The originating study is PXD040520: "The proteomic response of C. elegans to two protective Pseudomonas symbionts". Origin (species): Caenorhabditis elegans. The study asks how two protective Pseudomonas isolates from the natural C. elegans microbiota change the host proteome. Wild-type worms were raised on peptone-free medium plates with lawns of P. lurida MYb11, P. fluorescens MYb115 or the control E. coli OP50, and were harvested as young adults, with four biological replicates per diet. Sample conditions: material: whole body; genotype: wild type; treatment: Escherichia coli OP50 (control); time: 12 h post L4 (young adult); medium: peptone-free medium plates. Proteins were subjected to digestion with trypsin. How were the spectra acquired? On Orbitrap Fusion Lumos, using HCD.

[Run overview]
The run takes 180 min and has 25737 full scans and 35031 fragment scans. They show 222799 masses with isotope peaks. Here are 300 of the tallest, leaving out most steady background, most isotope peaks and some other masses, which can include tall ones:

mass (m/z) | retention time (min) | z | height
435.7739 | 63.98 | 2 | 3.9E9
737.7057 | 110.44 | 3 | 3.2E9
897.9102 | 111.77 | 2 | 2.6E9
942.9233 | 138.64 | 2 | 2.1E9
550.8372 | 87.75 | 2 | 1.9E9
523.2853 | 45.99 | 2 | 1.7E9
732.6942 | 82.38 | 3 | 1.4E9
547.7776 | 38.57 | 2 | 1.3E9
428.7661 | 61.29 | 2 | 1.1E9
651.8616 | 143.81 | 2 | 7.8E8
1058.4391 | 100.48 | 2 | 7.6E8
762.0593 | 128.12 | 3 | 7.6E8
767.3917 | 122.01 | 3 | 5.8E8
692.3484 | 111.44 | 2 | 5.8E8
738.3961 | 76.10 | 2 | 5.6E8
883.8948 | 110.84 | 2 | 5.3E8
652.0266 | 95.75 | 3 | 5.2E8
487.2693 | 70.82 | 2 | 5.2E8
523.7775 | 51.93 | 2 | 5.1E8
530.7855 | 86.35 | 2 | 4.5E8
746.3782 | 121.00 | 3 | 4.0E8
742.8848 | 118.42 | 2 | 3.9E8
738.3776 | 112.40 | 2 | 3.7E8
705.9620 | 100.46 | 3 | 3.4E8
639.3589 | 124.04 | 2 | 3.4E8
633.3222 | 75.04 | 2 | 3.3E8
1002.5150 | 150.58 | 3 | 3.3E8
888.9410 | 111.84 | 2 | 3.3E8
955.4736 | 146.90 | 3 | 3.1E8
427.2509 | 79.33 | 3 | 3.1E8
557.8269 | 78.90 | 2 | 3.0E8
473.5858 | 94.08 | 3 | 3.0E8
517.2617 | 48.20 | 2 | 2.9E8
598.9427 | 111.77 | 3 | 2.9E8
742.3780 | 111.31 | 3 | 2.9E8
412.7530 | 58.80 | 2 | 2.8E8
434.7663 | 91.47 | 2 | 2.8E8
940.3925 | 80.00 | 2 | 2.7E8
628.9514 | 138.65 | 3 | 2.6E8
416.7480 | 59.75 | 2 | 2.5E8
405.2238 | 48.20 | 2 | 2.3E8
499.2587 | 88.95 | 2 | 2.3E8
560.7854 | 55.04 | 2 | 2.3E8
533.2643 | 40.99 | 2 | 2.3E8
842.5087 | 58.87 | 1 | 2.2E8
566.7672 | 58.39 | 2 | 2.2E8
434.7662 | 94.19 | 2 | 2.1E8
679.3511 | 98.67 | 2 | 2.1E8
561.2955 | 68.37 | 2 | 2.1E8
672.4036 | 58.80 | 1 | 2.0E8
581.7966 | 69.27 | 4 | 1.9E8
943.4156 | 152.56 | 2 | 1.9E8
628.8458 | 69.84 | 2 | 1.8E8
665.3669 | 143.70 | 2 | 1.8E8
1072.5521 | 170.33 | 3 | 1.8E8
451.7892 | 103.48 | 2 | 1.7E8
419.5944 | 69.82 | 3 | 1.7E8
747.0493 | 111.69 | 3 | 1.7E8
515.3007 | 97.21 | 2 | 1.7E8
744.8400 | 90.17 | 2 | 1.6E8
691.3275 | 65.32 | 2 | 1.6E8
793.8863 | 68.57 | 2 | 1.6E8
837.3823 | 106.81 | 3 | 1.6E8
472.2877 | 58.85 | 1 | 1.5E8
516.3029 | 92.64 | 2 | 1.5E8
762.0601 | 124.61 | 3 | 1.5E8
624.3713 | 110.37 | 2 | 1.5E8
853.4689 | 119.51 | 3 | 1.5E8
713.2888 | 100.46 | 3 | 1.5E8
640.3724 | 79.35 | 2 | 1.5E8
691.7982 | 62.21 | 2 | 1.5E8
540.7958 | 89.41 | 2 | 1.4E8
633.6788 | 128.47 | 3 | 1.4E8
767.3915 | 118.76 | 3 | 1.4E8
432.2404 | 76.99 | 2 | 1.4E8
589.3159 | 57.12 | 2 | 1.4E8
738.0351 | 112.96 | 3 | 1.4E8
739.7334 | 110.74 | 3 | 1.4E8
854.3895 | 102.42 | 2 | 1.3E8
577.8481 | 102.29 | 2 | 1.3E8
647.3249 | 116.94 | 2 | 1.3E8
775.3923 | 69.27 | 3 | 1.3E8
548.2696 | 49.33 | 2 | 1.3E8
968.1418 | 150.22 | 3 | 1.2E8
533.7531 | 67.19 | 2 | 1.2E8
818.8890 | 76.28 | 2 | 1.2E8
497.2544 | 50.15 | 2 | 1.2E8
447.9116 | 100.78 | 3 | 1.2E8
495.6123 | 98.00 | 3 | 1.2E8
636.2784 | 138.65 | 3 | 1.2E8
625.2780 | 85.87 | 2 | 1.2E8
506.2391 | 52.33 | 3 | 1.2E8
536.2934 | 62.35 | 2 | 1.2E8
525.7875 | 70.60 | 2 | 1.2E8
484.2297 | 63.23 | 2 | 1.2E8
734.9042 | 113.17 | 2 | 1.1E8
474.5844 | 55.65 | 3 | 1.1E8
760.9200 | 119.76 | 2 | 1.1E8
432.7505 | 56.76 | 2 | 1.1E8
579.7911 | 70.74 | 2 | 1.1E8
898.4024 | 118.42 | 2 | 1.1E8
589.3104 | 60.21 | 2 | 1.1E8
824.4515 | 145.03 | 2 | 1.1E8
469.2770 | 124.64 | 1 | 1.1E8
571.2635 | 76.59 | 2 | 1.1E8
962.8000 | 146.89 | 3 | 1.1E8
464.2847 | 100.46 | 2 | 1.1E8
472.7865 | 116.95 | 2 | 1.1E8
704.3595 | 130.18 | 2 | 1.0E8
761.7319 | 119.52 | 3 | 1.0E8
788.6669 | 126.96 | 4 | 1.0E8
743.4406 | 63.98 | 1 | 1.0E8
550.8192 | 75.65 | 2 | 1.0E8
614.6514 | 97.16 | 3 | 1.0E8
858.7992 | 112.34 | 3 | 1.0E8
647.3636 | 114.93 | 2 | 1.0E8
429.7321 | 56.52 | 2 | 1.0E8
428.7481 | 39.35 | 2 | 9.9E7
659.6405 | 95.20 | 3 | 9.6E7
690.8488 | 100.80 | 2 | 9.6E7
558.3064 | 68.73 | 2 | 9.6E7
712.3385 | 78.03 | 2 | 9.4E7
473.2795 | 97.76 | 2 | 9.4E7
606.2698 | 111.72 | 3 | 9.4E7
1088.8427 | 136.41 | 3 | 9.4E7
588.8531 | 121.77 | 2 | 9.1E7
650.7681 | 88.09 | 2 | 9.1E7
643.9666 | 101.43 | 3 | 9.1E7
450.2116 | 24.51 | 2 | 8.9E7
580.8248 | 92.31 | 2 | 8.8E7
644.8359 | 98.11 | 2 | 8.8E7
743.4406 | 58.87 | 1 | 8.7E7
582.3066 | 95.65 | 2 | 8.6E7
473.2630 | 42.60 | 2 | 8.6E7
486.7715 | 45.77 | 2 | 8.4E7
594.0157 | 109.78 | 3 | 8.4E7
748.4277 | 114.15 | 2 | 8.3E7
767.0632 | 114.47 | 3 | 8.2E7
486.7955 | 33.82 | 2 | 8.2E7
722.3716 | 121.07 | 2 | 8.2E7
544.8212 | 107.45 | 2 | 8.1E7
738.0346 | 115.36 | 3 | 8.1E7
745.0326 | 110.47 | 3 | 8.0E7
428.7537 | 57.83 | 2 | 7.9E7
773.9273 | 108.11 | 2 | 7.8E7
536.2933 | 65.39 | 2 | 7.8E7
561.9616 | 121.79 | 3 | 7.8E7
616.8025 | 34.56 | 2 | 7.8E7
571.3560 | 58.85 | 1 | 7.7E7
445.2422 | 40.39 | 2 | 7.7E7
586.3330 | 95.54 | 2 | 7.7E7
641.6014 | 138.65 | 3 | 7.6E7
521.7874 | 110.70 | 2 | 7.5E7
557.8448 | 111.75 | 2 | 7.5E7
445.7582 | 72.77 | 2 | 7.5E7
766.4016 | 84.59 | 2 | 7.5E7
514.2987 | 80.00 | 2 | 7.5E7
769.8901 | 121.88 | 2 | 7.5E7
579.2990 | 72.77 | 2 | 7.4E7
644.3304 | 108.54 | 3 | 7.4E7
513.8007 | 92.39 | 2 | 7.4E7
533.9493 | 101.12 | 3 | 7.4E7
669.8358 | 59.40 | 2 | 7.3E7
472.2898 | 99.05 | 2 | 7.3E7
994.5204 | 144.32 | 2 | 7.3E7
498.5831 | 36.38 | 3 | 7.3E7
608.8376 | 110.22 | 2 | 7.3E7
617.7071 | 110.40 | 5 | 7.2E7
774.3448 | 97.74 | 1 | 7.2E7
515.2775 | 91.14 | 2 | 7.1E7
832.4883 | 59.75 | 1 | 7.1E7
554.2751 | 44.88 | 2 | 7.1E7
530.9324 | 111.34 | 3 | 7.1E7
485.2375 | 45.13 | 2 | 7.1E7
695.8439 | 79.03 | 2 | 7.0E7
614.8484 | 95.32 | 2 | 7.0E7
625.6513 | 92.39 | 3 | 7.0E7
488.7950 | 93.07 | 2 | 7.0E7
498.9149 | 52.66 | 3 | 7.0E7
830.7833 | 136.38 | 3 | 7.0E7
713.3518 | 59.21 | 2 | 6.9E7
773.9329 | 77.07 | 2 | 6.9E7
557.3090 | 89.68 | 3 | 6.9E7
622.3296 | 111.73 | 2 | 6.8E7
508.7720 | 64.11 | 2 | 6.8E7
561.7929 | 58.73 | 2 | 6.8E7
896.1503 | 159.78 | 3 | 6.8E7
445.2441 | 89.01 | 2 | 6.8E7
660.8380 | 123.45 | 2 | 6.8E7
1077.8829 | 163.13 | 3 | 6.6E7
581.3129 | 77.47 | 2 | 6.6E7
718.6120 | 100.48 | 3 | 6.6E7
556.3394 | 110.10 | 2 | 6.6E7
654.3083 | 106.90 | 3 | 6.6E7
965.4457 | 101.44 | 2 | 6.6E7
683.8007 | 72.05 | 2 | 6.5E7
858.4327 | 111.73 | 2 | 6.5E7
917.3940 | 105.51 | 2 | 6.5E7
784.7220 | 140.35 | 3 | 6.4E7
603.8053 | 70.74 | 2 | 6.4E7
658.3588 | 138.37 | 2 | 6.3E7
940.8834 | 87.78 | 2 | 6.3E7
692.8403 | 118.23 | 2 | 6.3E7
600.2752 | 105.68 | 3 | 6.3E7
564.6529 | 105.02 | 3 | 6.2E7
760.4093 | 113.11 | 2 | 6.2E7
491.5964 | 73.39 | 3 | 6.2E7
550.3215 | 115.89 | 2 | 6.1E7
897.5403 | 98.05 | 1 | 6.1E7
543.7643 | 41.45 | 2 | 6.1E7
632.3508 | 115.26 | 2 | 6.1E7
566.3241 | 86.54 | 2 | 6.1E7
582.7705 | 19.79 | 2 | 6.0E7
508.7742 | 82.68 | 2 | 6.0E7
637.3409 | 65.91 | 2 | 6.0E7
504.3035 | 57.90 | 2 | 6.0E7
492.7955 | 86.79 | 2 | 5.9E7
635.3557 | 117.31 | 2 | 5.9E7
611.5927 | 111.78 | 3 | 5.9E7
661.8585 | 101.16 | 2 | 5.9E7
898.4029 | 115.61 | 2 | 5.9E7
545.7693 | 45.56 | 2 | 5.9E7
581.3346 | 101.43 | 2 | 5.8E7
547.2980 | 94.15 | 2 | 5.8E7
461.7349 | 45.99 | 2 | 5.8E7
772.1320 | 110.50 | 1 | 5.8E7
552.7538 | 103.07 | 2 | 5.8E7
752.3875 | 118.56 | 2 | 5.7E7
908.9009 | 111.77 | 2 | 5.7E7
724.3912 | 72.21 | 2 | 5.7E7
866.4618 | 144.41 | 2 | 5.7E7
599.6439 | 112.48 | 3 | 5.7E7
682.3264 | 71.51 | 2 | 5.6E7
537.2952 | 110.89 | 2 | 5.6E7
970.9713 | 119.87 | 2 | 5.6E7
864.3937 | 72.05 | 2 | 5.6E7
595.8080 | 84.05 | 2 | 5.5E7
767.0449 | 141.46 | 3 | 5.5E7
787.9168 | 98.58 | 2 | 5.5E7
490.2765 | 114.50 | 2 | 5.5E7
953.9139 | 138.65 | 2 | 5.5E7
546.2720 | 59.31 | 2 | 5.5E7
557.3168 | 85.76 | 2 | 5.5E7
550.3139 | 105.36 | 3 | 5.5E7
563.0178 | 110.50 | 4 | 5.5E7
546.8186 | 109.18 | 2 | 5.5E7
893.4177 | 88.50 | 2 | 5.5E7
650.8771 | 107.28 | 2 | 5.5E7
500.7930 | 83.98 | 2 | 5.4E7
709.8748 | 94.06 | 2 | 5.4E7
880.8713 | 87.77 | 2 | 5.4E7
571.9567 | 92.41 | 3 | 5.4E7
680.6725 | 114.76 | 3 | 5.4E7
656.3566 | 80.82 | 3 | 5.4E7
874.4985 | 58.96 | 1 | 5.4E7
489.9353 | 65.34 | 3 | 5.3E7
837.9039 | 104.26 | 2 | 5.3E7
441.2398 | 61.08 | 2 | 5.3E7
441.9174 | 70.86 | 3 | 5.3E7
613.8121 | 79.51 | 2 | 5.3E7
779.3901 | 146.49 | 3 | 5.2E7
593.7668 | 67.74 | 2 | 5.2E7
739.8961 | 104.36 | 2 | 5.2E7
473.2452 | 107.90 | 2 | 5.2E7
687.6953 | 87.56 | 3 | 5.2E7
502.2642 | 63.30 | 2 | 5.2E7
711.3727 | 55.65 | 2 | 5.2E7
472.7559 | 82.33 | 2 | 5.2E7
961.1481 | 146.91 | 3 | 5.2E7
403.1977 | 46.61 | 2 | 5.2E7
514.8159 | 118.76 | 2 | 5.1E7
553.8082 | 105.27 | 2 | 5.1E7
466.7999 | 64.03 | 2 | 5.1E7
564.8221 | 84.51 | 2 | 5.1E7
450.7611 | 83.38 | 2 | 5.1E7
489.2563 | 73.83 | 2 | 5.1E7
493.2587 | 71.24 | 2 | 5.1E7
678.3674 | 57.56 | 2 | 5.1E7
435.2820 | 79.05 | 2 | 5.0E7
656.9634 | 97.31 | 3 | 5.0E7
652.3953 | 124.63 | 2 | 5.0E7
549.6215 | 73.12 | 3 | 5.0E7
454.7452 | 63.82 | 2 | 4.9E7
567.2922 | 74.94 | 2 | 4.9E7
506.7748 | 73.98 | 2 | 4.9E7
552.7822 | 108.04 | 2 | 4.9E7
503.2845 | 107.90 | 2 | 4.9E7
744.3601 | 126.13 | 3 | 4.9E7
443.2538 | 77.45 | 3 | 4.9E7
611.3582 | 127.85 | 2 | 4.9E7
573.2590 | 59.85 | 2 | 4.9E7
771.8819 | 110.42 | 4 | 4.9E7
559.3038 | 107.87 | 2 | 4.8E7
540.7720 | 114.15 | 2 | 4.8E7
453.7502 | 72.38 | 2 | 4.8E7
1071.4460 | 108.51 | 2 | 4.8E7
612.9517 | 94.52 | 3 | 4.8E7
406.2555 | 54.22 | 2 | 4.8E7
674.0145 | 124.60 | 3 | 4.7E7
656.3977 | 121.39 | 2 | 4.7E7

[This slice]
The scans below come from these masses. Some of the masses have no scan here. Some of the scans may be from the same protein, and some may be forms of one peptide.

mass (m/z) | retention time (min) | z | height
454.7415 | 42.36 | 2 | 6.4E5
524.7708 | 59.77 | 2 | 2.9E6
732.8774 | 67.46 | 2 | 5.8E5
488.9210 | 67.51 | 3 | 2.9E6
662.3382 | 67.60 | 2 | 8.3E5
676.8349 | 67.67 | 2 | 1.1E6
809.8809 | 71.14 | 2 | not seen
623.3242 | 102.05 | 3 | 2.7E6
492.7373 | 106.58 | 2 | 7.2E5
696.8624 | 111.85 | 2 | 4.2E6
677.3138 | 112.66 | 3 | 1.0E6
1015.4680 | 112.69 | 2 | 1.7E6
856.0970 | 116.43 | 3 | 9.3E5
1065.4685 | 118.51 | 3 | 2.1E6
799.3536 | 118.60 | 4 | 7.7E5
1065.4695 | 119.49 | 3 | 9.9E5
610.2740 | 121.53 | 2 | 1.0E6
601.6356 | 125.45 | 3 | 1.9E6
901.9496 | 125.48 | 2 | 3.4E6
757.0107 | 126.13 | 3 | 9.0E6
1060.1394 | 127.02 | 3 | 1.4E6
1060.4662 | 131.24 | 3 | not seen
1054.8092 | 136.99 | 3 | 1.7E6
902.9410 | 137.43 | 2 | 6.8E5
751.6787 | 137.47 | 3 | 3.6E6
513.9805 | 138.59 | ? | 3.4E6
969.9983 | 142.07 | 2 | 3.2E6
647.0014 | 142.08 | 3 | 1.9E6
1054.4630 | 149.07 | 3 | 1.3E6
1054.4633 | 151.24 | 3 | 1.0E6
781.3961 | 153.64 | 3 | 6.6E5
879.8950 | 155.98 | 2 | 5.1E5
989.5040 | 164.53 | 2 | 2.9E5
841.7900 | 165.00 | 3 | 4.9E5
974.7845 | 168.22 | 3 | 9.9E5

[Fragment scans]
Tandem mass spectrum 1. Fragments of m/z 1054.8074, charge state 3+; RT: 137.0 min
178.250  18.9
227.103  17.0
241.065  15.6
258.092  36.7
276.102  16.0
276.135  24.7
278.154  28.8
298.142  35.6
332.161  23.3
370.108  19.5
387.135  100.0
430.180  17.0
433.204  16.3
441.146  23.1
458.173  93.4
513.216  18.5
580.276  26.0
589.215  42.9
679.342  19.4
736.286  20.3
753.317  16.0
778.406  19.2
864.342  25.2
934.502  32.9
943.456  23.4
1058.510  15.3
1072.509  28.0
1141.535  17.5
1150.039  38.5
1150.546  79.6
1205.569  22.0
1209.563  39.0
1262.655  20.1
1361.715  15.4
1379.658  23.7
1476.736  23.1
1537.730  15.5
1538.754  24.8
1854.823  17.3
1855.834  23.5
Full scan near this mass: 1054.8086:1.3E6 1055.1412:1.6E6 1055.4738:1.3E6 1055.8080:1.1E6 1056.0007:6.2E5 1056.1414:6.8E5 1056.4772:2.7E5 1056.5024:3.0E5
Proposed peptide: C[+57.0215]PEAMFQPSFLGMESAGIHETSYNSIMK, 90%
Source protein: Actin-1 (act-1, P0DM41)
Fragment ions:
int. PE: 227.10
b2: 258.09
int. FQ: 276.14
y2: 278.15
int. PEA: 298.14
int. PSF: 332.16
b3: 387.14
a4: 430.18
b4: 458.17
b5: 589.22
b6: 736.29
b7: 864.34
y8: 943.46
y9: 1072.51
y21-NH3++: 1141.54
y21++: 1150.04
y21++ iso1: 1150.55
y22-NH3++: 1205.57
y10: 1209.56
y12: 1379.66
y14: 1537.73
y17: 1854.82
y17 iso1: 1855.83

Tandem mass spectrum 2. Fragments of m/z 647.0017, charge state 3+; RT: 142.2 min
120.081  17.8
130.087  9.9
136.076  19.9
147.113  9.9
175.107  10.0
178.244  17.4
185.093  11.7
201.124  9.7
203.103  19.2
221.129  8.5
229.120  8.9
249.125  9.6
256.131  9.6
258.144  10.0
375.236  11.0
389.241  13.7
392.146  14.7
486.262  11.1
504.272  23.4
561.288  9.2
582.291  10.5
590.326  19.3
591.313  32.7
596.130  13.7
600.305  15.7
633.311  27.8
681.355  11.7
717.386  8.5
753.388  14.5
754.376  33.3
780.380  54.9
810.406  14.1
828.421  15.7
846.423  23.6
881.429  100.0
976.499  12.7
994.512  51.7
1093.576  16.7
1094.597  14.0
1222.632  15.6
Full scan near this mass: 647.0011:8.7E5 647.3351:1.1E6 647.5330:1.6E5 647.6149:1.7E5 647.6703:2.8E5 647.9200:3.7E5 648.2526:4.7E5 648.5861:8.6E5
Proposed peptide: TTASSLGVEVLTFEDLEK, 99%
Source protein: Long-chain-fatty-acid--CoA ligase (acs-13, Q9N302)
Fragment ions:
Imm-F: 120.08
y1-NH3: 130.09
y1: 147.11
a2: 175.11
b2-H2O: 185.09
int. SL: 201.12
b2: 203.10
int. TF-CO: 221.13
int. VE: 229.12
int. TF: 249.13
b3-H2O: 256.13
y2-H2O: 258.14
y3: 389.24
int. FED: 392.15
y4-H2O: 486.26
y4: 504.27
b6: 561.29
b7-H2O: 600.31
y5: 633.31
b8: 717.39
y6: 780.38
b9: 846.42
y7: 881.43
y8-H2O: 976.50
y8: 994.51
y9: 1093.58
y10: 1222.63

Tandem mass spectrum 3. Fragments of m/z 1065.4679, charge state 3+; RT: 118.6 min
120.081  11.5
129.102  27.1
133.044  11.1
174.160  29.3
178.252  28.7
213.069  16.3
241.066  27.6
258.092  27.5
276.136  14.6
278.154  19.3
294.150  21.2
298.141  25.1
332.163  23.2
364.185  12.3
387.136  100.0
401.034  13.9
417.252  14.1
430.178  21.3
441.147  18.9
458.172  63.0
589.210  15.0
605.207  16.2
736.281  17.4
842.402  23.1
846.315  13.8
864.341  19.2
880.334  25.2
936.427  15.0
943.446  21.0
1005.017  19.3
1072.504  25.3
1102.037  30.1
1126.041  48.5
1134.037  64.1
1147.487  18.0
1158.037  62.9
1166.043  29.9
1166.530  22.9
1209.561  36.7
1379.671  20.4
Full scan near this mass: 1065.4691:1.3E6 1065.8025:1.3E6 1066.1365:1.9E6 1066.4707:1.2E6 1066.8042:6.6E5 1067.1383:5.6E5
Compared with scan 1, the neutral mass is about 31.98 Da heavier. Shared peaks include that scan's b2, b3, b4, y2, y8, y9, y10 and y12.
Proposed peptide: C[+57.0215]PEAM[+15.9949]FQPSFLGM[+15.9949]ESAGIHETSYNSIMK, 90%
Source protein: Actin-1 (act-1, P0DM41)
Fragment ions:
Imm-F: 120.08
y1-H2O: 129.10
a1: 133.04
b2: 258.09
int. FQ: 276.14
y2: 278.15
int. PEA: 298.14
int. PSF: 332.16
b3: 387.14
a4: 430.18
b4: 458.17
b5: 605.21
y7: 842.40
b7: 880.33
y8: 943.45
y9: 1072.50
y21-CH4SO++: 1126.04
b10-CH4SO: 1147.49
y21++: 1158.04
y10: 1209.56
y12: 1379.67

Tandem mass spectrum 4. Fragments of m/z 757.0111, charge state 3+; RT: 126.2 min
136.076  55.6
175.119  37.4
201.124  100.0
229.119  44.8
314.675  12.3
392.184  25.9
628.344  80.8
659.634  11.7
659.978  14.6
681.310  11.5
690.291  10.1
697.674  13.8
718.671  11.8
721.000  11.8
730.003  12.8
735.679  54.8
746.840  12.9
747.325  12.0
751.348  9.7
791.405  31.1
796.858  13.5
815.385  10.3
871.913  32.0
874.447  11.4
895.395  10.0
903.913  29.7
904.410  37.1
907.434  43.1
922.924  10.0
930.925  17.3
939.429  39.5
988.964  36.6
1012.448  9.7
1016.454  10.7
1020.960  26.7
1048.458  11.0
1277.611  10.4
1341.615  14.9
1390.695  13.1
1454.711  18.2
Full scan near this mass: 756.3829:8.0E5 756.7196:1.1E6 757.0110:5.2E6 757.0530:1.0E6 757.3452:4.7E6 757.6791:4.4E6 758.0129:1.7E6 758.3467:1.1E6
Proposed peptide: unidentified

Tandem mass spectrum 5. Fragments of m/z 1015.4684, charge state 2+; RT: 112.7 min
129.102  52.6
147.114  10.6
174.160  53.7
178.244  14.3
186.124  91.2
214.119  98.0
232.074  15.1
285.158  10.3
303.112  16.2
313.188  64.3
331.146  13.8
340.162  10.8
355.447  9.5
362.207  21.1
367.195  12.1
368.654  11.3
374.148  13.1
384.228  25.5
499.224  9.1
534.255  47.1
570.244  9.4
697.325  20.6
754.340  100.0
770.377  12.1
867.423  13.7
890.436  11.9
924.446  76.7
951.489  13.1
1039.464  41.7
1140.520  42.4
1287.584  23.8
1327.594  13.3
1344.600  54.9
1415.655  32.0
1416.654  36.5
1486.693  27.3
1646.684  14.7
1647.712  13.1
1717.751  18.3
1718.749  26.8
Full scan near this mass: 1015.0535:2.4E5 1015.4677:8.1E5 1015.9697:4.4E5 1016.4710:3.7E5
Proposed peptide: NVVAC[+57.0215]AAGFTDGLGYGDNTK, 99%
Source protein: Probable glycerol-3-phosphate dehydrogenase 2 (gpdh-2, P34517)
Fragment ions:
y1-H2O: 129.10
y1: 147.11
a2: 186.12
b2: 214.12
int. AC[+57.0215]: 232.07
int. AC[+57.0215]A: 303.11
b3: 313.19
int. VAC[+57.0215]: 331.15
y3: 362.21
b4-NH3: 367.20
b4: 384.23
y5: 534.26
y6: 697.33
y7: 754.34
y8: 867.42
b9: 890.44
y9: 924.45
y10: 1039.46
y11: 1140.52
y12: 1287.58
y13-NH3: 1327.59
y13: 1344.60
y14: 1415.66
y14 iso1: 1416.65
y15: 1486.69
y16: 1646.68
y17: 1717.75
y17 iso1: 1718.75

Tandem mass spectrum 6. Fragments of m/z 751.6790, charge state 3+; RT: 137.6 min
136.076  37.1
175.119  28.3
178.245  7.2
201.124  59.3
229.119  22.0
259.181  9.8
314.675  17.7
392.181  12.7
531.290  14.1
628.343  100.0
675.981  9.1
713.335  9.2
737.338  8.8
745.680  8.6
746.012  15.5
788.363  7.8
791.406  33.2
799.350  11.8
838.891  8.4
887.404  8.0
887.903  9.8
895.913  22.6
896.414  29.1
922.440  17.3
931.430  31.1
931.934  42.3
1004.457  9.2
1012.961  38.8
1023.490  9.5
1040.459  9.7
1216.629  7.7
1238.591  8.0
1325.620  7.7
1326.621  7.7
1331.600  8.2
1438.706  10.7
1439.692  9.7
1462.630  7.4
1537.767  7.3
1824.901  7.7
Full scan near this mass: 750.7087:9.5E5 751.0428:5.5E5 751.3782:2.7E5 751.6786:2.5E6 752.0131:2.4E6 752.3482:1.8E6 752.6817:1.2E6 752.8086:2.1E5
Proposed peptide: no confident match

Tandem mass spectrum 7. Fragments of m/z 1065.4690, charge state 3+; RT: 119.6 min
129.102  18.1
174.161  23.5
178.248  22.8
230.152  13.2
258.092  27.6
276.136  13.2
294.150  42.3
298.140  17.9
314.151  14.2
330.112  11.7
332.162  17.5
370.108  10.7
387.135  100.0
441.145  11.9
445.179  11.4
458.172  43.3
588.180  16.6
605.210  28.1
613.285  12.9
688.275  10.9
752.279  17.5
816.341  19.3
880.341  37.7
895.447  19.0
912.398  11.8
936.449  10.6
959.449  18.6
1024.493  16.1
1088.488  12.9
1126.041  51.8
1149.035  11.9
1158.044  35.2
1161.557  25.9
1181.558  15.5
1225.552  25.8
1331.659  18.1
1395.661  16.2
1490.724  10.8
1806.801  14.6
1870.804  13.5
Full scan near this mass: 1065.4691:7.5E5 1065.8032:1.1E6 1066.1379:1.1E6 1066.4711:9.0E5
The same precursor as scan 3. A modification may sit on another residue here, which would move the fragments between the two sites. Shared peaks include scan 3's b2, b3, b4, b5, b7 and y21++.
Proposed peptide: C[+57.0215]PEAM[+15.9949]FQPSFLGMESAGIHETSYNSIM[+15.9949]K, 90%
Source protein: Actin-1 (act-1, P0DM41)
Fragment ions:
y1-H2O: 129.10
y2-CH4SO: 230.15
b2: 258.09
int. FQ: 276.14
y2: 294.15
int. PEA: 298.14
int. PSF-H2O: 314.15
int. PSF: 332.16
b3: 387.14
int. PEAM[+15.9949]: 445.18
b4: 458.17
b5: 605.21
y10++: 613.29
b6-CH4SO: 688.28
b6: 752.28
b7-CH4SO: 816.34
b7: 880.34
y8: 959.45
y9-CH4SO: 1024.49
y9: 1088.49
y21-CH4SO++: 1126.04
y21-H2O++: 1149.04
y21++: 1158.04
y10-CH4SO: 1161.56
y10: 1225.55
y12-CH4SO: 1331.66
y12: 1395.66

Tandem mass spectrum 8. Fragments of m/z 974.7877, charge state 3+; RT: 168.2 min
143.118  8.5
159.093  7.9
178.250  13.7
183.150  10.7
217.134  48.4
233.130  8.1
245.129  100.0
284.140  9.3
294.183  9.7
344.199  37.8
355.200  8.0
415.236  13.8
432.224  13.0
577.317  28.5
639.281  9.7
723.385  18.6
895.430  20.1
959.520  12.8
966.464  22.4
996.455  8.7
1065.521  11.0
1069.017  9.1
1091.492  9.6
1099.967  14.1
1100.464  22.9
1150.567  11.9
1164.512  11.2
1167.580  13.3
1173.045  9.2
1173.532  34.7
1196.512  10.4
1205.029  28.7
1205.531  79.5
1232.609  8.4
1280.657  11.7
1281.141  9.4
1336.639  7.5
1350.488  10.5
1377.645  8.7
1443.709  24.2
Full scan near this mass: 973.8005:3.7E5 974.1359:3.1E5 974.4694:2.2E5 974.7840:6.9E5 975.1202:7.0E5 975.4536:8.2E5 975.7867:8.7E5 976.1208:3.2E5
Proposed peptide: unknown

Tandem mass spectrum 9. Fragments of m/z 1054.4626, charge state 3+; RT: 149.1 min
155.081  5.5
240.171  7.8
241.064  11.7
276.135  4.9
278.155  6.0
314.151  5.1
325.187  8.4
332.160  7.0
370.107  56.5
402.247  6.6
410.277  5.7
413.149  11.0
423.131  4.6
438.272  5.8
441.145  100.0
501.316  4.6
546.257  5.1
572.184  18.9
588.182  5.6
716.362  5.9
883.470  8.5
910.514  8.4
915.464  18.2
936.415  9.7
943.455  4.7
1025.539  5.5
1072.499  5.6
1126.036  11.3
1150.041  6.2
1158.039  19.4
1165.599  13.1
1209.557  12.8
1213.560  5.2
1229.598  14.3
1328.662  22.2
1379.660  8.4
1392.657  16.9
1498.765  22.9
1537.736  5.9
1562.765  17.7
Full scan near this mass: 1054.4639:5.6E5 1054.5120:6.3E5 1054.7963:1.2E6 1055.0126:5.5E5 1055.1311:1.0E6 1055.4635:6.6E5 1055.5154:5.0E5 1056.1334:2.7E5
Proposed peptide: C[+39.9949]PEAMFQPSFLGM[+15.9949]ESAGIHETSYNSIMK, 35%
Source protein: Actin-1 (act-1, P0DM41), if the peptide is right
Fragment ions:
b2: 241.06
int. FQ: 276.14
y2: 278.16
int. PSF-H2O: 314.15
int. PSF: 332.16
b3: 370.11
a4: 413.15
b4-H2O: 423.13
b4: 441.15
b5: 572.18
y8: 943.46
y9: 1072.50
y21-CH4SO++: 1126.04
y21++: 1158.04
y10: 1209.56
y22-NH3++: 1213.56
y12: 1379.66
y14: 1537.74

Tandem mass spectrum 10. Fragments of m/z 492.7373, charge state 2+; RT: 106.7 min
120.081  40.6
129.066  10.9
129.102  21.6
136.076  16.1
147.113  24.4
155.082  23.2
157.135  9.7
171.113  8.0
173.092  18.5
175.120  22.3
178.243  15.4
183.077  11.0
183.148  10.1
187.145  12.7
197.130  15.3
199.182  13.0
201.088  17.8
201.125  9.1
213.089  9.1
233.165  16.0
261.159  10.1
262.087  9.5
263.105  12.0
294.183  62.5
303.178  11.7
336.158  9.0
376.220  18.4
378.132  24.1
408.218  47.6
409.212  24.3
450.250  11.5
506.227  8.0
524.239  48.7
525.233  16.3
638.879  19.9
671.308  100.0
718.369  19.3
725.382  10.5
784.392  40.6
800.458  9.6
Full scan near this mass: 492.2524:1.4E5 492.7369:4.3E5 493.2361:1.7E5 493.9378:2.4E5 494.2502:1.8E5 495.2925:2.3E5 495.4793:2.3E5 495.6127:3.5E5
Proposed peptide: EALFDDFK, 99%
Source protein: Monoglyceride lipase faah-4 (faah-4, Q9U217)
Fragment ions:
Imm-F: 120.08
y1-H2O: 129.10
y1: 147.11
a2: 173.09
b2-H2O: 183.08
b2: 201.09
int. LF-CO: 233.17
int. LF: 261.16
int. FD: 263.11
y2: 294.18
y5++: 336.16
int. FDD: 378.13
y3: 409.21
y4-H2O: 506.23
y4: 524.24
y5: 671.31
y6: 784.39

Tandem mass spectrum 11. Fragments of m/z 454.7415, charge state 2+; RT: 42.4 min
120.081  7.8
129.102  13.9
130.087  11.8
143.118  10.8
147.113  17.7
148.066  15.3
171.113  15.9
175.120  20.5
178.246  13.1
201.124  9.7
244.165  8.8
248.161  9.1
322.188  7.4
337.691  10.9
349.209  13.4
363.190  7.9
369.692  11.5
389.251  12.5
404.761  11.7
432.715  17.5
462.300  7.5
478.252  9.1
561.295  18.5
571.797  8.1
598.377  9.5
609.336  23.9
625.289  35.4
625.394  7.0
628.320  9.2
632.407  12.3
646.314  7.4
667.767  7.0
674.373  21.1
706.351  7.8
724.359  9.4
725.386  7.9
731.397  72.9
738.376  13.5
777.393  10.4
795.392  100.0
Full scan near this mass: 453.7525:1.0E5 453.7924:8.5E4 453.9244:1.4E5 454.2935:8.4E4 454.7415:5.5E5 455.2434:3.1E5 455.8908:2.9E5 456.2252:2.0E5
Proposed peptide: LGLM[+15.9949]ETTK, 99%
Source protein: Probable glycerol-3-phosphate dehydrogenase 2 (gpdh-2, P34517)
Fragment ions:
y1-H2O: 129.10
y1-NH3: 130.09
a2: 143.12
y1: 147.11
b2: 171.11
y2: 248.16
y6-CH4SO++: 337.69
y3: 349.21
y6++: 369.69
y4: 478.25
y5: 625.29
y6-CH4SO: 674.37
y7-CH4SO: 731.40
y6: 738.38
y7: 795.39

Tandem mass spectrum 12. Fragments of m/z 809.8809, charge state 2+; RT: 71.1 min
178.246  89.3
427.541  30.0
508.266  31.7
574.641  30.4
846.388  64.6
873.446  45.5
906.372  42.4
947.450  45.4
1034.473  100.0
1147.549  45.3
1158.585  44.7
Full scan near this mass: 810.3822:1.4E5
Proposed peptide: VEQDLSTGIDAEGER, 90%
Source protein: Acetylcholine regulator unc-18 (unc-18, P34815)
Fragment ions:
y8: 846.39
y9: 947.45
y10: 1034.47
y11: 1147.55

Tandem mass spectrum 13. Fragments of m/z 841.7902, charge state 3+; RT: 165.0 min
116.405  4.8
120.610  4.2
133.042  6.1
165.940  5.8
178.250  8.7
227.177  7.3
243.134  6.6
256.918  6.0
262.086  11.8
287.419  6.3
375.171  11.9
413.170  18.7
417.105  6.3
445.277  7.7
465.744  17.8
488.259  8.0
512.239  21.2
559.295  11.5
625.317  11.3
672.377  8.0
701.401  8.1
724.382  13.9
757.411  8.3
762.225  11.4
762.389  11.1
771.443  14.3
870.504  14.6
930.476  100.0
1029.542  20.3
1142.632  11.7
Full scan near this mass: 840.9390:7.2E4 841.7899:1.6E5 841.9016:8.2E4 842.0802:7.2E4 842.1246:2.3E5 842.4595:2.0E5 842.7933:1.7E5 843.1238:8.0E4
Proposed peptide: TC[+57.0215]LIAIVVPDAEVLVPAMADQGIK, 99%
Source protein: Long-chain-fatty-acid--CoA ligase (acs-13, Q9N302)
Fragment ions:
Imm-C(cam): 133.04
int. LI: 227.18
b2: 262.09
b3: 375.17
int. PDAE: 413.17
y4: 445.28
y9++: 465.74
b4: 488.26
int. PDAEV: 512.24
b5: 559.30
int. PDAEVL: 625.32
b6: 672.38
y7: 762.39
b7: 771.44
b8: 870.50
y9: 930.48
y10: 1029.54
y11: 1142.63

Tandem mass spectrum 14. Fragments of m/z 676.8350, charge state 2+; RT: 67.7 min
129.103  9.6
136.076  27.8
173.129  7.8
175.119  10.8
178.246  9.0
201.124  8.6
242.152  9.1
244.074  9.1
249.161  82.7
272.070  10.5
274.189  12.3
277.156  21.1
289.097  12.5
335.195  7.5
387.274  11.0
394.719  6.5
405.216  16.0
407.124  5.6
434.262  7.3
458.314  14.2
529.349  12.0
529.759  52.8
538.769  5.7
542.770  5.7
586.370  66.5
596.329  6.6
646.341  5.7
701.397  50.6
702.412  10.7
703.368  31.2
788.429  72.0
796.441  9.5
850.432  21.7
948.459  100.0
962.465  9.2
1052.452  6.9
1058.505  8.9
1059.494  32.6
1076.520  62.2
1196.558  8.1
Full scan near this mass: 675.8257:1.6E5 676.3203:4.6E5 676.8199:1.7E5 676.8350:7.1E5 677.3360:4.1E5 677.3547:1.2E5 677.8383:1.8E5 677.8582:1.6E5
Proposed peptide: YIQC[+57.0215]SN[+0.9840]GAAIVR, 99%
Source protein: Chitin-binding domain protein cbd-1 (cbd-1, O45599)
Fragment ions:
Imm-Y: 136.08
y1: 175.12
int. IQ: 242.15
a2: 249.16
y2: 274.19
b2: 277.16
int. QC[+57.0215]: 289.10
y3: 387.27
y8++: 394.72
b3: 405.22
y4: 458.31
y5: 529.35
y10-H2O++: 529.76
y10++: 538.77
y6: 586.37
y7: 701.40
y8: 788.43
y9: 948.46
y10-H2O: 1058.51
y10-NH3: 1059.49
y10: 1076.52

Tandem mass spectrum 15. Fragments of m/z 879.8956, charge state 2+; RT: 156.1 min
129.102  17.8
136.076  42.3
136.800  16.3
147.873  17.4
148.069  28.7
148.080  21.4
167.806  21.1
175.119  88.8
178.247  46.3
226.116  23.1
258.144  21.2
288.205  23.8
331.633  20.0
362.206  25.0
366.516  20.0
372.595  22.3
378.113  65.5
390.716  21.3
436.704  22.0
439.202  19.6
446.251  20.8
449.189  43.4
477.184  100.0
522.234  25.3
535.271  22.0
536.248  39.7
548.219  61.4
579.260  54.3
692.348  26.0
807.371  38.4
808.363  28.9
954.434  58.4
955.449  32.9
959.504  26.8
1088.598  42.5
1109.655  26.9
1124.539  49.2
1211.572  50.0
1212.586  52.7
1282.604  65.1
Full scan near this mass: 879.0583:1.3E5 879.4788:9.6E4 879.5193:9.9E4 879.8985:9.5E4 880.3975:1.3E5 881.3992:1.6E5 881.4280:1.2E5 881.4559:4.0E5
Proposed peptide: C[+39.9949]AYVASGLFDLGC[+57.0215]SQK, 70%
Source protein: Chitin-binding domain protein cbd-1 (cbd-1, O45599), if the peptide is right
Fragment ions:
y1-H2O: 129.10
Imm-Y: 136.08
y2-NH3: 258.14
y3: 362.21
b3: 378.11
a4: 449.19
b4: 477.18
y4: 522.23
b5: 548.22
y5: 579.26
y6: 692.35
y7: 807.37
y8: 954.43
y10: 1124.54
y11: 1211.57
y11 iso1: 1212.59
y12: 1282.60

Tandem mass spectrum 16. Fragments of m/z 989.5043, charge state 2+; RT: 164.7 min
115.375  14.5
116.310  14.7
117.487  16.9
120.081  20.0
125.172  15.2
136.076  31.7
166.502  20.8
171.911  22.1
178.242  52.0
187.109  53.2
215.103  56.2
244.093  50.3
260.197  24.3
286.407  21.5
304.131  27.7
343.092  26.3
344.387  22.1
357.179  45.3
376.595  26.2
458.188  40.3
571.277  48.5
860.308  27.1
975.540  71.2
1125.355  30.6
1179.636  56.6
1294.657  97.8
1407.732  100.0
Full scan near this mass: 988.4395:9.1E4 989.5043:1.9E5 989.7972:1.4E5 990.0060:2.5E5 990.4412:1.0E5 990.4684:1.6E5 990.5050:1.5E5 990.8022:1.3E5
Proposed peptide: DVDQLIDGFSTEGDLLLK, 90%
Source protein: Monoglyceride lipase faah-4 (faah-4, Q9U217)
Fragment ions:
Imm-F: 120.08
a2: 187.11
b2: 215.10
int. DQ: 244.09
y2: 260.20
int. DQL: 357.18
b4: 458.19
b5: 571.28
y9: 975.54
y11: 1179.64
y12: 1294.66
y13: 1407.73

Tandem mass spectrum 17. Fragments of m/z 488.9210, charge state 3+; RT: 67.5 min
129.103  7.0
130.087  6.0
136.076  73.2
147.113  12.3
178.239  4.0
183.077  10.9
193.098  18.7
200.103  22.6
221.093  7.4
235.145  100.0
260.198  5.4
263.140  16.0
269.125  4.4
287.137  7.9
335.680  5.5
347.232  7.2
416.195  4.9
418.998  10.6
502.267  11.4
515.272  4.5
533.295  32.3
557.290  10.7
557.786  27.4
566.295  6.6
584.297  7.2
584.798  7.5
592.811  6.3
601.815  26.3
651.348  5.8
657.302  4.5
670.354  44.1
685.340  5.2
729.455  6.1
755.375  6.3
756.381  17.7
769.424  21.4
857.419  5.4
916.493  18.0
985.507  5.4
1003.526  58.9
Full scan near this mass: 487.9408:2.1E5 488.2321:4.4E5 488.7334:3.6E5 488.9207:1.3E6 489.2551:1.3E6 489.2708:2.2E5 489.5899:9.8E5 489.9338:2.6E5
Proposed peptide: YVAQSFVHGESLK, 99%
Source protein: Long-chain-fatty-acid--CoA ligase (acs-13, Q9N302)
Fragment ions:
y1-H2O: 129.10
y1-NH3: 130.09
Imm-Y: 136.08
y1: 147.11
int. AQ: 200.10
a2: 235.15
y2: 260.20
b2: 263.14
int. AQS-H2O: 269.13
int. AQS: 287.14
y6++: 335.68
y3: 347.23
y9++: 502.27
y5: 533.30
y10-H2O++: 557.29
y10-NH3++: 557.79
y10++: 566.30
y11-H2O++: 592.81
y11++: 601.82
y12++: 651.35
y6: 670.35
y7: 769.42
y8: 916.49
y9-H2O: 985.51
y9: 1003.53

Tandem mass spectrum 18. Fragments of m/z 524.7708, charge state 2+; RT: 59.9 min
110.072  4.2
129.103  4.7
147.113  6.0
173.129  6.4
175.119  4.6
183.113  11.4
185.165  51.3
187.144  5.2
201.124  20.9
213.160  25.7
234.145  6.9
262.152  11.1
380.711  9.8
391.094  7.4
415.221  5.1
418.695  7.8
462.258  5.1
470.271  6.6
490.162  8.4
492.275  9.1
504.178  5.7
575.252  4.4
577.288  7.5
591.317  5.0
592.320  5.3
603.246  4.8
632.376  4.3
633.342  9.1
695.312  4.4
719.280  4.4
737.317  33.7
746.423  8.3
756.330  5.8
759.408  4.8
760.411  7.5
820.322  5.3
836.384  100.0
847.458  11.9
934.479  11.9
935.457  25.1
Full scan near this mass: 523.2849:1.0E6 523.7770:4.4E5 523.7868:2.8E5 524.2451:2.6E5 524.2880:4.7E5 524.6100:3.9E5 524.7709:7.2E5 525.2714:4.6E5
Proposed peptide: IVVC[+57.0215]DDISK, 99%
Source protein: Long-chain-fatty-acid--CoA ligase (acs-13, Q9N302)
Fragment ions:
y1-H2O: 129.10
y1: 147.11
int. IS-CO: 173.13
int. IS-H2O: 183.11
a2: 185.17
int. IS: 201.12
b2: 213.16
y2: 234.15
int. C[+57.0215]DD: 391.09
y7++: 418.70
y4: 462.26
int. VC[+57.0215]DD: 490.16
int. C[+57.0215]DDI: 504.18
y5: 577.29
y6: 737.32
y7: 836.38
y8: 935.46

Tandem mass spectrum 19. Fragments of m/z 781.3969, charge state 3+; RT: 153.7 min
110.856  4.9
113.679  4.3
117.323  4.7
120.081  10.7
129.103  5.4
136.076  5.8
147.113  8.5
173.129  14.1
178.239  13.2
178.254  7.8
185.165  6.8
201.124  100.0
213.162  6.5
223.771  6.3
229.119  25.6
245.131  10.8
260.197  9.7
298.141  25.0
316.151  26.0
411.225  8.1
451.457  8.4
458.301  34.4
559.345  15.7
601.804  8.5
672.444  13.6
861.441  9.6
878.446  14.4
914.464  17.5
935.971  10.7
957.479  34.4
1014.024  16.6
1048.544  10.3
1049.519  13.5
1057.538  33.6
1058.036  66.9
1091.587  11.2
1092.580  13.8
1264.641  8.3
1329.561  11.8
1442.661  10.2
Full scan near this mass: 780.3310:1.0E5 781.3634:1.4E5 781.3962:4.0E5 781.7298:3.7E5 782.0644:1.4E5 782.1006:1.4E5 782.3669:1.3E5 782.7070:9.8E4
Proposed peptide: DISLSAEQFSVENDLLTPTLK, carrying a sodium ion in place of a proton (+21.982 Da) at an undetermined site, 40%
Source protein: Long-chain-fatty-acid--CoA ligase (acs-13, Q9N302), if the peptide is right
Fragment ions:
Imm-F: 120.08
y1-H2O: 129.10
y1: 147.11
a2: 201.12
b2: 229.12
y2: 260.20
b3-H2O: 298.14
b3: 316.15
b4-H2O: 411.23
y4: 458.30
y5: 559.35
y15++: 878.45
y17++: 957.48
y18++: 1014.02
y19-H2O++: 1048.54
y19++: 1057.54
y19++ iso1: 1058.04

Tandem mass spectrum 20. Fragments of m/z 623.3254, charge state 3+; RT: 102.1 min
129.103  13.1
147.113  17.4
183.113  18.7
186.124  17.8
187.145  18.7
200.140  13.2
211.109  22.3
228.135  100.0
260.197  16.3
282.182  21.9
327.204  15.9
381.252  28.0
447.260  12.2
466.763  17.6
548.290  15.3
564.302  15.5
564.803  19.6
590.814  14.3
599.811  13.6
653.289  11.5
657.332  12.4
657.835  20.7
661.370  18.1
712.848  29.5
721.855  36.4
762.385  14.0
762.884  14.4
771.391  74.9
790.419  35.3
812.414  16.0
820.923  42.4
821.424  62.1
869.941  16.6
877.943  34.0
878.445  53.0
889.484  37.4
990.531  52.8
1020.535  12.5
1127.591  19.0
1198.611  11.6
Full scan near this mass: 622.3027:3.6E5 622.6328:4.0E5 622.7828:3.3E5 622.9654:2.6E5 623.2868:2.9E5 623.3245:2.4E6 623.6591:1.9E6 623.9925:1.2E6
Proposed peptide: INVVEDAHTVELC[+57.0215]GALK, 99%
Source protein: Probable glycerol-3-phosphate dehydrogenase 2 (gpdh-2, P34517)
Fragment ions:
y1-H2O: 129.10
y1: 147.11
a2: 200.14
b2-NH3: 211.11
b2: 228.14
y2: 260.20
b3: 327.20
y5: 548.29
y10++: 564.30
y10++ iso1: 564.80
y11-H2O++: 590.81
y12++: 657.33
y6: 661.37
y13-H2O++: 712.85
y13++: 721.86
y14-H2O++: 762.39
y14-H2O++ iso1: 762.88
y14++: 771.39
y7: 790.42
y15-NH3++: 812.41
y15++: 820.92
y15++ iso1: 821.42
y16++: 877.94
b8: 878.45
y8: 889.48
y9: 990.53
y10: 1127.59

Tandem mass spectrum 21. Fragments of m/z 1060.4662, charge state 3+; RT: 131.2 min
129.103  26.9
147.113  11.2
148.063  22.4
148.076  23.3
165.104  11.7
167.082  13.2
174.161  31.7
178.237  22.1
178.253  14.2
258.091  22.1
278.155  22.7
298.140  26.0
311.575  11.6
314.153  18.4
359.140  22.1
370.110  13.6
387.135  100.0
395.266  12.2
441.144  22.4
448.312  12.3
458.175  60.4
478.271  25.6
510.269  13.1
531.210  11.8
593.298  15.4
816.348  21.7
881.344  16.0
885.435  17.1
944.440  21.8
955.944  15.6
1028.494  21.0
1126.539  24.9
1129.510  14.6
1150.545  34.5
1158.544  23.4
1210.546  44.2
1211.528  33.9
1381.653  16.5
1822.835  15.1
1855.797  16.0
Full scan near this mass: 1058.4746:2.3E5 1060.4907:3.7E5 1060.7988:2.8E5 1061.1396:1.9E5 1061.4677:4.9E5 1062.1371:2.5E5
Compared with scan 3, the neutral mass is about 15.01 Da lighter. The peaks in common include scan 3's b2, b3, b4 and y2.
Proposed peptide: C[+57.0215]PEAMFQPSFLGM[+15.9949]ESAGIHETSYN[+0.9840]SIMK, 55%; or C[+57.0215]PEAM[+15.9949]FQPSFLGMESAGIHETSYN[+0.9840]SIMK, 25%; or C[+57.0215]PEAMFQP[+15.9949]SFLGMESAGIHETSYN[+0.9840]SIMK, 10%
Positional isomers that this scan does not fully resolve.
Source protein: Actin-1 (act-1, P0DM41)
Fragment ions (top candidate):
y1-H2O: 129.10
y1: 147.11
b2: 258.09
y2: 278.16
int. PEA: 298.14
a3: 359.14
b3: 387.14
b4: 458.18
y4: 478.27
y5: 593.30
y8: 944.44
y21-CH4SO++: 1126.54
y21++: 1158.54
y10: 1210.55

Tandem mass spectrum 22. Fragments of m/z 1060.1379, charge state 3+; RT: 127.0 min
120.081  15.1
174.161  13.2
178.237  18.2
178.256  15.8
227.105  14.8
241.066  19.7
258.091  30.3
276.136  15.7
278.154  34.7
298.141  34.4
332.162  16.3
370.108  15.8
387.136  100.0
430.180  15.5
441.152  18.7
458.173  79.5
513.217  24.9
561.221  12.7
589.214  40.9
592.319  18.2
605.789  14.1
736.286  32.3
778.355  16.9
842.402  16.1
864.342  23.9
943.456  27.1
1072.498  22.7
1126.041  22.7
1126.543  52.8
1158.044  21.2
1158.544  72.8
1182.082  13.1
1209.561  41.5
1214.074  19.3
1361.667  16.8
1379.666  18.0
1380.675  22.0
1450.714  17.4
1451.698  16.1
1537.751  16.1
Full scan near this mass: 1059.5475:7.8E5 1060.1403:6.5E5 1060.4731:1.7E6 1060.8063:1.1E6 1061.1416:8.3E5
Compared with scan 3, the neutral mass is about 15.99 Da lighter. The peaks in common include that scan's b4, y2, y7, y8, y9, y10, y12 and y21++. Shifted by that mass: scan 3's b5 to 589.21, b7 to 864.34.
Proposed peptide: C[+57.0215]PEAMFQPSFLGM[+15.9949]ESAGIHETSYNSIMK, 99%
Source protein: Actin-1 (act-1, P0DM41)
Fragment ions:
Imm-F: 120.08
int. PE: 227.11
b2: 258.09
int. FQ: 276.14
y2: 278.15
int. PEA: 298.14
int. PSF: 332.16
b3: 387.14
a4: 430.18
b4: 458.17
a5: 561.22
b5: 589.21
y5: 592.32
b6: 736.29
y7: 842.40
b7: 864.34
y8: 943.46
y9: 1072.50
y21-CH4SO++: 1126.04
y21-CH4SO++ iso1: 1126.54
y21++: 1158.04
y10: 1209.56
y12-H2O: 1361.67
y12: 1379.67
y12 iso1: 1380.68
y13: 1450.71
y14: 1537.75

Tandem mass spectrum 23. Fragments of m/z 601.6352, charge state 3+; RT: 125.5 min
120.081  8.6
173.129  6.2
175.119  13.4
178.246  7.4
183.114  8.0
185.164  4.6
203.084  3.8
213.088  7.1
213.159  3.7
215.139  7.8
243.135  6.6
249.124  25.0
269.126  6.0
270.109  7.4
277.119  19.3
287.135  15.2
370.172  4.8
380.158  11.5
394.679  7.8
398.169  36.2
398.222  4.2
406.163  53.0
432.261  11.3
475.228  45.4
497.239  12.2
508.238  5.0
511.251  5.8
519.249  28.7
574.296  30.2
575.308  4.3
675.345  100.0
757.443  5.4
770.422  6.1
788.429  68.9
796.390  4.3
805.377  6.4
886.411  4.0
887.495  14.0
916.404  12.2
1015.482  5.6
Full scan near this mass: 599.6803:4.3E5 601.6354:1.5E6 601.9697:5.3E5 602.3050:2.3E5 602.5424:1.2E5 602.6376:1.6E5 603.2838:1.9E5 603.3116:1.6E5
Proposed peptide: [+26.0157]-SYELPDGQVITVGNER, 85%
Source protein: Actin-1 (act-1, P0DM41) (or a close relative)
Fragment ions:
y1: 175.12
int. VI-CO: 185.16
int. PD: 213.09
int. VI: 213.16
int. IT: 215.14
int. EL: 243.14
a2: 249.12
int. PDG: 270.11
b2: 277.12
y2-NH3: 287.14
int. PDGQ: 398.17
b3: 406.16
y4: 475.23
int. PDGQV: 497.24
b4: 519.25
y5: 574.30
y6: 675.35
y7-H2O: 770.42
y7: 788.43
y8: 887.50
b8: 916.40
b9: 1015.48

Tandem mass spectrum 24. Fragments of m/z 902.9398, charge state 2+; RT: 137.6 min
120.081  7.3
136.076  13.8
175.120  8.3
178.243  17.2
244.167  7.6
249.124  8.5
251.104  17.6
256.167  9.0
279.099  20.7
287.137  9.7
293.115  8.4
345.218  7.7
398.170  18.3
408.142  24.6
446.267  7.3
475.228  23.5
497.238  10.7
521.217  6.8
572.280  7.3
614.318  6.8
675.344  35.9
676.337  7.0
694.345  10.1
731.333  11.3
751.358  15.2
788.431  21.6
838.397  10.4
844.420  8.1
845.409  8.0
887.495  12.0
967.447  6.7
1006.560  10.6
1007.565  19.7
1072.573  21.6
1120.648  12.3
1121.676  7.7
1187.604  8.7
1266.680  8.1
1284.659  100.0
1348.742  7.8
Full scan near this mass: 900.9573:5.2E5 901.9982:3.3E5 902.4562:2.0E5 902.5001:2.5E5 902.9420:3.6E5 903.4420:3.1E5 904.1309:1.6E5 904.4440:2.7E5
Relative to scan 23, this peptide measures about 1.98 Da heavier. Shared peaks include that scan's y1, y4, y6, y7 and y8. Moved by the same mass: that scan's b2 to 279.10, b3 to 408.14.
Proposed peptide: [+27.9949]-SYELPDGQVITVGNER, 80%
Source protein: Actin-1 (act-1, P0DM41) (or a close relative), if the peptide is right
Fragment ions:
Imm-Y: 136.08
y1: 175.12
a2: 251.10
b2: 279.10
y2-NH3: 287.14
int. YE: 293.12
int. PDGQ: 398.17
b3: 408.14
y4: 475.23
int. PDGQV: 497.24
y6: 675.34
y7: 788.43
y8: 887.50
y10: 1072.57
y11: 1187.60
y12: 1284.66

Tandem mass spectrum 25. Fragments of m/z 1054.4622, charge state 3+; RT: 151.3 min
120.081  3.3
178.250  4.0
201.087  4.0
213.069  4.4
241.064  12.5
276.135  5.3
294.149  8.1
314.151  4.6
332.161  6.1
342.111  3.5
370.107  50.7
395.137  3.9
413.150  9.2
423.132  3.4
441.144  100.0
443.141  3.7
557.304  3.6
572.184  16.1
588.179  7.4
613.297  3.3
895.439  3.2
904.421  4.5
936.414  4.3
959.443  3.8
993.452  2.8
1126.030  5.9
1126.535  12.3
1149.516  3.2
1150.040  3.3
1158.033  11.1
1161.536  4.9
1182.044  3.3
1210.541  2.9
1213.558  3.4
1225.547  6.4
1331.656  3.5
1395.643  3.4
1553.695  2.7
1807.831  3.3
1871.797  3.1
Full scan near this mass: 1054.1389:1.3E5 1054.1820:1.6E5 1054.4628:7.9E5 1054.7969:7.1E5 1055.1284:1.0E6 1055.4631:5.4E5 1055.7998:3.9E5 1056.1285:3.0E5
Proposed peptide: C[+39.9949]PEAMFQPSFLGMESAGIHETSYNSIM[+15.9949]K, 40%
Source protein: Actin-1 (act-1, P0DM41), if the peptide is right
Fragment ions:
Imm-F: 120.08
int. EA: 201.09
a2: 213.07
b2: 241.06
y2-H2O: 276.14
y2: 294.15
int. PSF-H2O: 314.15
int. PSF: 332.16
a3: 342.11
b3: 370.11
a4: 413.15
b4-H2O: 423.13
b4: 441.14
b5: 572.18
y8: 959.44
y21-NH3++: 1149.52
y21++: 1158.03
y22-NH3++: 1213.56
y10: 1225.55
y12-CH4SO: 1331.66
y12: 1395.64

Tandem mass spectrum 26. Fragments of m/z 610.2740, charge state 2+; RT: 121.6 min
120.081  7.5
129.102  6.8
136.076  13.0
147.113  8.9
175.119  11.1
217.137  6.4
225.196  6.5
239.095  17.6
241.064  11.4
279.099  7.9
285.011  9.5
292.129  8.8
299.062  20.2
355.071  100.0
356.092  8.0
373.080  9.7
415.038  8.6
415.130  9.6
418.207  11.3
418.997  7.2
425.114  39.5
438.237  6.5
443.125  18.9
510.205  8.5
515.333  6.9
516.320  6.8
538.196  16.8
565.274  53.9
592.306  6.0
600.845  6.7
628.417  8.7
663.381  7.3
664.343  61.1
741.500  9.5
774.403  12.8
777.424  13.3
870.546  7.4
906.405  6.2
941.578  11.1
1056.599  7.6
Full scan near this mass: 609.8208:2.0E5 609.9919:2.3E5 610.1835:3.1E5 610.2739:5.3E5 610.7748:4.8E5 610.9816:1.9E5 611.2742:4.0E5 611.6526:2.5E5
Proposed peptide: C[+39.9949]PDSLVFNER, 75%
Source protein: Chitin-binding domain protein cbd-1 (cbd-1, O45599), if the peptide is right
Fragment ions:
Imm-F: 120.08
y1: 175.12
b2: 241.06
b3: 356.09
a4: 415.13
y3: 418.21
b4-H2O: 425.11
b4: 443.13
b5-H2O: 538.20
y4: 565.27
y5: 664.34
y6: 777.42

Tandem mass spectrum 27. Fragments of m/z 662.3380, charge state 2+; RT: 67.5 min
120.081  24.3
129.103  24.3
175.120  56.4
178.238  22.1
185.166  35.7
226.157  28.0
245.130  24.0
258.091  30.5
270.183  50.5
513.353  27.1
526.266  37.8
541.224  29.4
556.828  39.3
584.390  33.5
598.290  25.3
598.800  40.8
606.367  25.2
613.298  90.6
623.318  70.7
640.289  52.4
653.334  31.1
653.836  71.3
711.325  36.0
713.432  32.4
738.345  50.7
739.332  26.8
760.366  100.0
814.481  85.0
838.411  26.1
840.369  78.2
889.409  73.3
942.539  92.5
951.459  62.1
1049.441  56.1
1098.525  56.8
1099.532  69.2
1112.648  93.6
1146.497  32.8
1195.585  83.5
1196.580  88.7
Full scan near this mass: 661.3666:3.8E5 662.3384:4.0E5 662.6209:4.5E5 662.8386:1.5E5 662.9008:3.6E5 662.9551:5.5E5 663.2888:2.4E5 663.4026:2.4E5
Proposed peptide: KPFNVDVGYER, 99%
Source protein: Actin-related protein 3 (arx-1, Q9N4I0)
Fragment ions:
Imm-F: 120.08
y1: 175.12
b2: 226.16
y10++: 598.29
y5: 623.32
parent-H2O++: 653.33
y6: 738.35
y8: 951.46
y9: 1098.53
y9 iso1: 1099.53
y10: 1195.59
y10 iso1: 1196.58
Further peaks fit a co-eluting peptide: TAC[+57.0215]AHVAEPC[+57.0215]EFSYSTR (3+), giving y4 526.27, b5 541.22, y5 613.30, b6 640.29, b7 711.33, y6 760.37, b8 840.37, y7 889.41, y8 1049.44, y9 1146.50

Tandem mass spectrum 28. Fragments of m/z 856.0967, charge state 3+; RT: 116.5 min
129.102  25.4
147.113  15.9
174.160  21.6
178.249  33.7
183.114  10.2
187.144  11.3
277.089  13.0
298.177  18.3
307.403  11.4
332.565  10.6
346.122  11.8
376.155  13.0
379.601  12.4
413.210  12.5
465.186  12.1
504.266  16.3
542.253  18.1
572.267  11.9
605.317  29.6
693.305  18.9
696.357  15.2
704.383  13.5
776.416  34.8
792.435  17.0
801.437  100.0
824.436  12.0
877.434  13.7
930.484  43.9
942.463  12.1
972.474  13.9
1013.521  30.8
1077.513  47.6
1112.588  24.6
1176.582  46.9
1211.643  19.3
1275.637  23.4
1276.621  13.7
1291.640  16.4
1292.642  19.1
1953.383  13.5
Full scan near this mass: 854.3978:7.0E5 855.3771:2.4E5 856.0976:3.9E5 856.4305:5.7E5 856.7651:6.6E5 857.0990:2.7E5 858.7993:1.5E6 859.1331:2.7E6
Proposed peptide: FKEQC[+57.0215]PSLSTLVVM[+15.9949]EPVTDELK, 90%
Source protein: Long-chain-fatty-acid--CoA ligase (acs-13, Q9N302)
Fragment ions:
y1-H2O: 129.10
y1: 147.11
int. PSL: 298.18
int. VM[+15.9949]E: 376.16
y4: 504.27
y5: 605.32
b5: 693.31
y6: 704.38
y7: 801.44
y8: 930.48
b8-H2O: 972.47
y9-CH4SO: 1013.52
b9: 1077.51
y10-CH4SO: 1112.59
y10: 1176.58
y11: 1275.64
b11: 1291.64
b11 iso1: 1292.64

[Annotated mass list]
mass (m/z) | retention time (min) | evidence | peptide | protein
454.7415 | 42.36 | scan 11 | LGLM[+15.9949]ETTK | gpdh-2
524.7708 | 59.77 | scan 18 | IVVC[+57.0215]DDISK | acs-13
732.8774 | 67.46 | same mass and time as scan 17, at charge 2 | YVAQSFVHGESLK | acs-13
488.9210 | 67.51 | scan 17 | YVAQSFVHGESLK | acs-13
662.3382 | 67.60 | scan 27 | KPFNVDVGYER | arx-1
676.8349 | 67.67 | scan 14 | YIQC[+57.0215]SN[+0.9840]GAAIVR | cbd-1
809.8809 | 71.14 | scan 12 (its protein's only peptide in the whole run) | VEQDLSTGIDAEGER | unc-18 (rests on one peptide)
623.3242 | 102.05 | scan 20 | INVVEDAHTVELC[+57.0215]GALK | gpdh-2
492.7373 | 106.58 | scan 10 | EALFDDFK | faah-4
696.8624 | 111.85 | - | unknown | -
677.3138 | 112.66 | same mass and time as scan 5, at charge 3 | NVVAC[+57.0215]AAGFTDGLGYGDNTK | gpdh-2
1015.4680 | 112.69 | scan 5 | NVVAC[+57.0215]AAGFTDGLGYGDNTK | gpdh-2
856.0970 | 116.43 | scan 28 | FKEQC[+57.0215]PSLSTLVVM[+15.9949]EPVTDELK | acs-13
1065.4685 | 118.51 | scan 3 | C[+57.0215]PEAM[+15.9949]FQPSFLGM[+15.9949]ESAGIHETSYNSIMK | act-1
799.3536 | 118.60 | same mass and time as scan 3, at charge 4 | C[+57.0215]PEAM[+15.9949]FQPSFLGM[+15.9949]ESAGIHETSYNSIMK | act-1
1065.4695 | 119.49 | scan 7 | C[+57.0215]PEAM[+15.9949]FQPSFLGMESAGIHETSYNSIM[+15.9949]K | act-1
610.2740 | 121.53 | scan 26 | C[+39.9949]PDSLVFNER (uncertain) | cbd-1, if the peptide is right
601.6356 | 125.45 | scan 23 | [+26.0157]-SYELPDGQVITVGNER | act-1 (or a close relative)
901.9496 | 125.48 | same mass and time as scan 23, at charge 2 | [+26.0157]-SYELPDGQVITVGNER | act-1 (or a close relative)
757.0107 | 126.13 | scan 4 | unknown | -
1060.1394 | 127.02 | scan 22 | C[+57.0215]PEAMFQPSFLGM[+15.9949]ESAGIHETSYNSIMK | act-1
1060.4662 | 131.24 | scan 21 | C[+57.0215]PEAMFQPSFLGM[+15.9949]ESAGIHETSYN[+0.9840]SIMK (site uncertain) | act-1
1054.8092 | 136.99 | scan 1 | C[+57.0215]PEAMFQPSFLGMESAGIHETSYNSIMK | act-1
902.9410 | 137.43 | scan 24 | [+27.9949]-SYELPDGQVITVGNER (uncertain) | act-1 (or a close relative), if the peptide is right
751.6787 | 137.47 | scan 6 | unknown | -
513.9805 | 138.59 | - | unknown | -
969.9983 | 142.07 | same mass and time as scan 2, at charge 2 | TTASSLGVEVLTFEDLEK | acs-13
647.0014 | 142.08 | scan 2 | TTASSLGVEVLTFEDLEK | acs-13
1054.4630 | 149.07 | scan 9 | C[+39.9949]PEAMFQPSFLGM[+15.9949]ESAGIHETSYNSIMK (only a guess) | act-1, if the peptide is right
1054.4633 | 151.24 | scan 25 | C[+39.9949]PEAMFQPSFLGMESAGIHETSYNSIM[+15.9949]K (only a guess) | act-1, if the peptide is right
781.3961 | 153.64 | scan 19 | DISLSAEQFSVENDLLTPTLK, carrying a sodium ion in place of a proton (+21.982 Da) at an undetermined site (only a guess) | acs-13, if the peptide is right
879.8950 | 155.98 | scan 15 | C[+39.9949]AYVASGLFDLGC[+57.0215]SQK (uncertain) | cbd-1, if the peptide is right
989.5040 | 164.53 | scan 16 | DVDQLIDGFSTEGDLLLK | faah-4
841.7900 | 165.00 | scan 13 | TC[+57.0215]LIAIVVPDAEVLVPAMADQGIK | acs-13
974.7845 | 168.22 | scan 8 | unknown | -

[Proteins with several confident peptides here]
- Scans 1, 3, 7, 21, 22 and 23: 2 peptides of Actin-1 (act-1, P0DM41). These scans cover residues 240-255 and 258-285 of its 376 residues. 1 of the peptides could also come from a close relative. Scans 9, 24 and 25 may belong here too.
- Scans 2, 13, 17, 18 and 28: 5 peptides of Long-chain-fatty-acid--CoA ligase (acs-13, Q9N302). These scans cover residues 220-228, 235-274 and 604-640 of its 719 residues. Scan 19 may belong here too.
- Scans 5, 11 and 20: 3 peptides of Probable glycerol-3-phosphate dehydrogenase 2 (gpdh-2, P34517). These scans cover residues 232-268 and 274-281 of its 392 residues.
- Scans 10 and 16: 2 peptides of Monoglyceride lipase faah-4 (faah-4, Q9U217). These scans cover residues 52-59 and 551-568 of its 647 residues.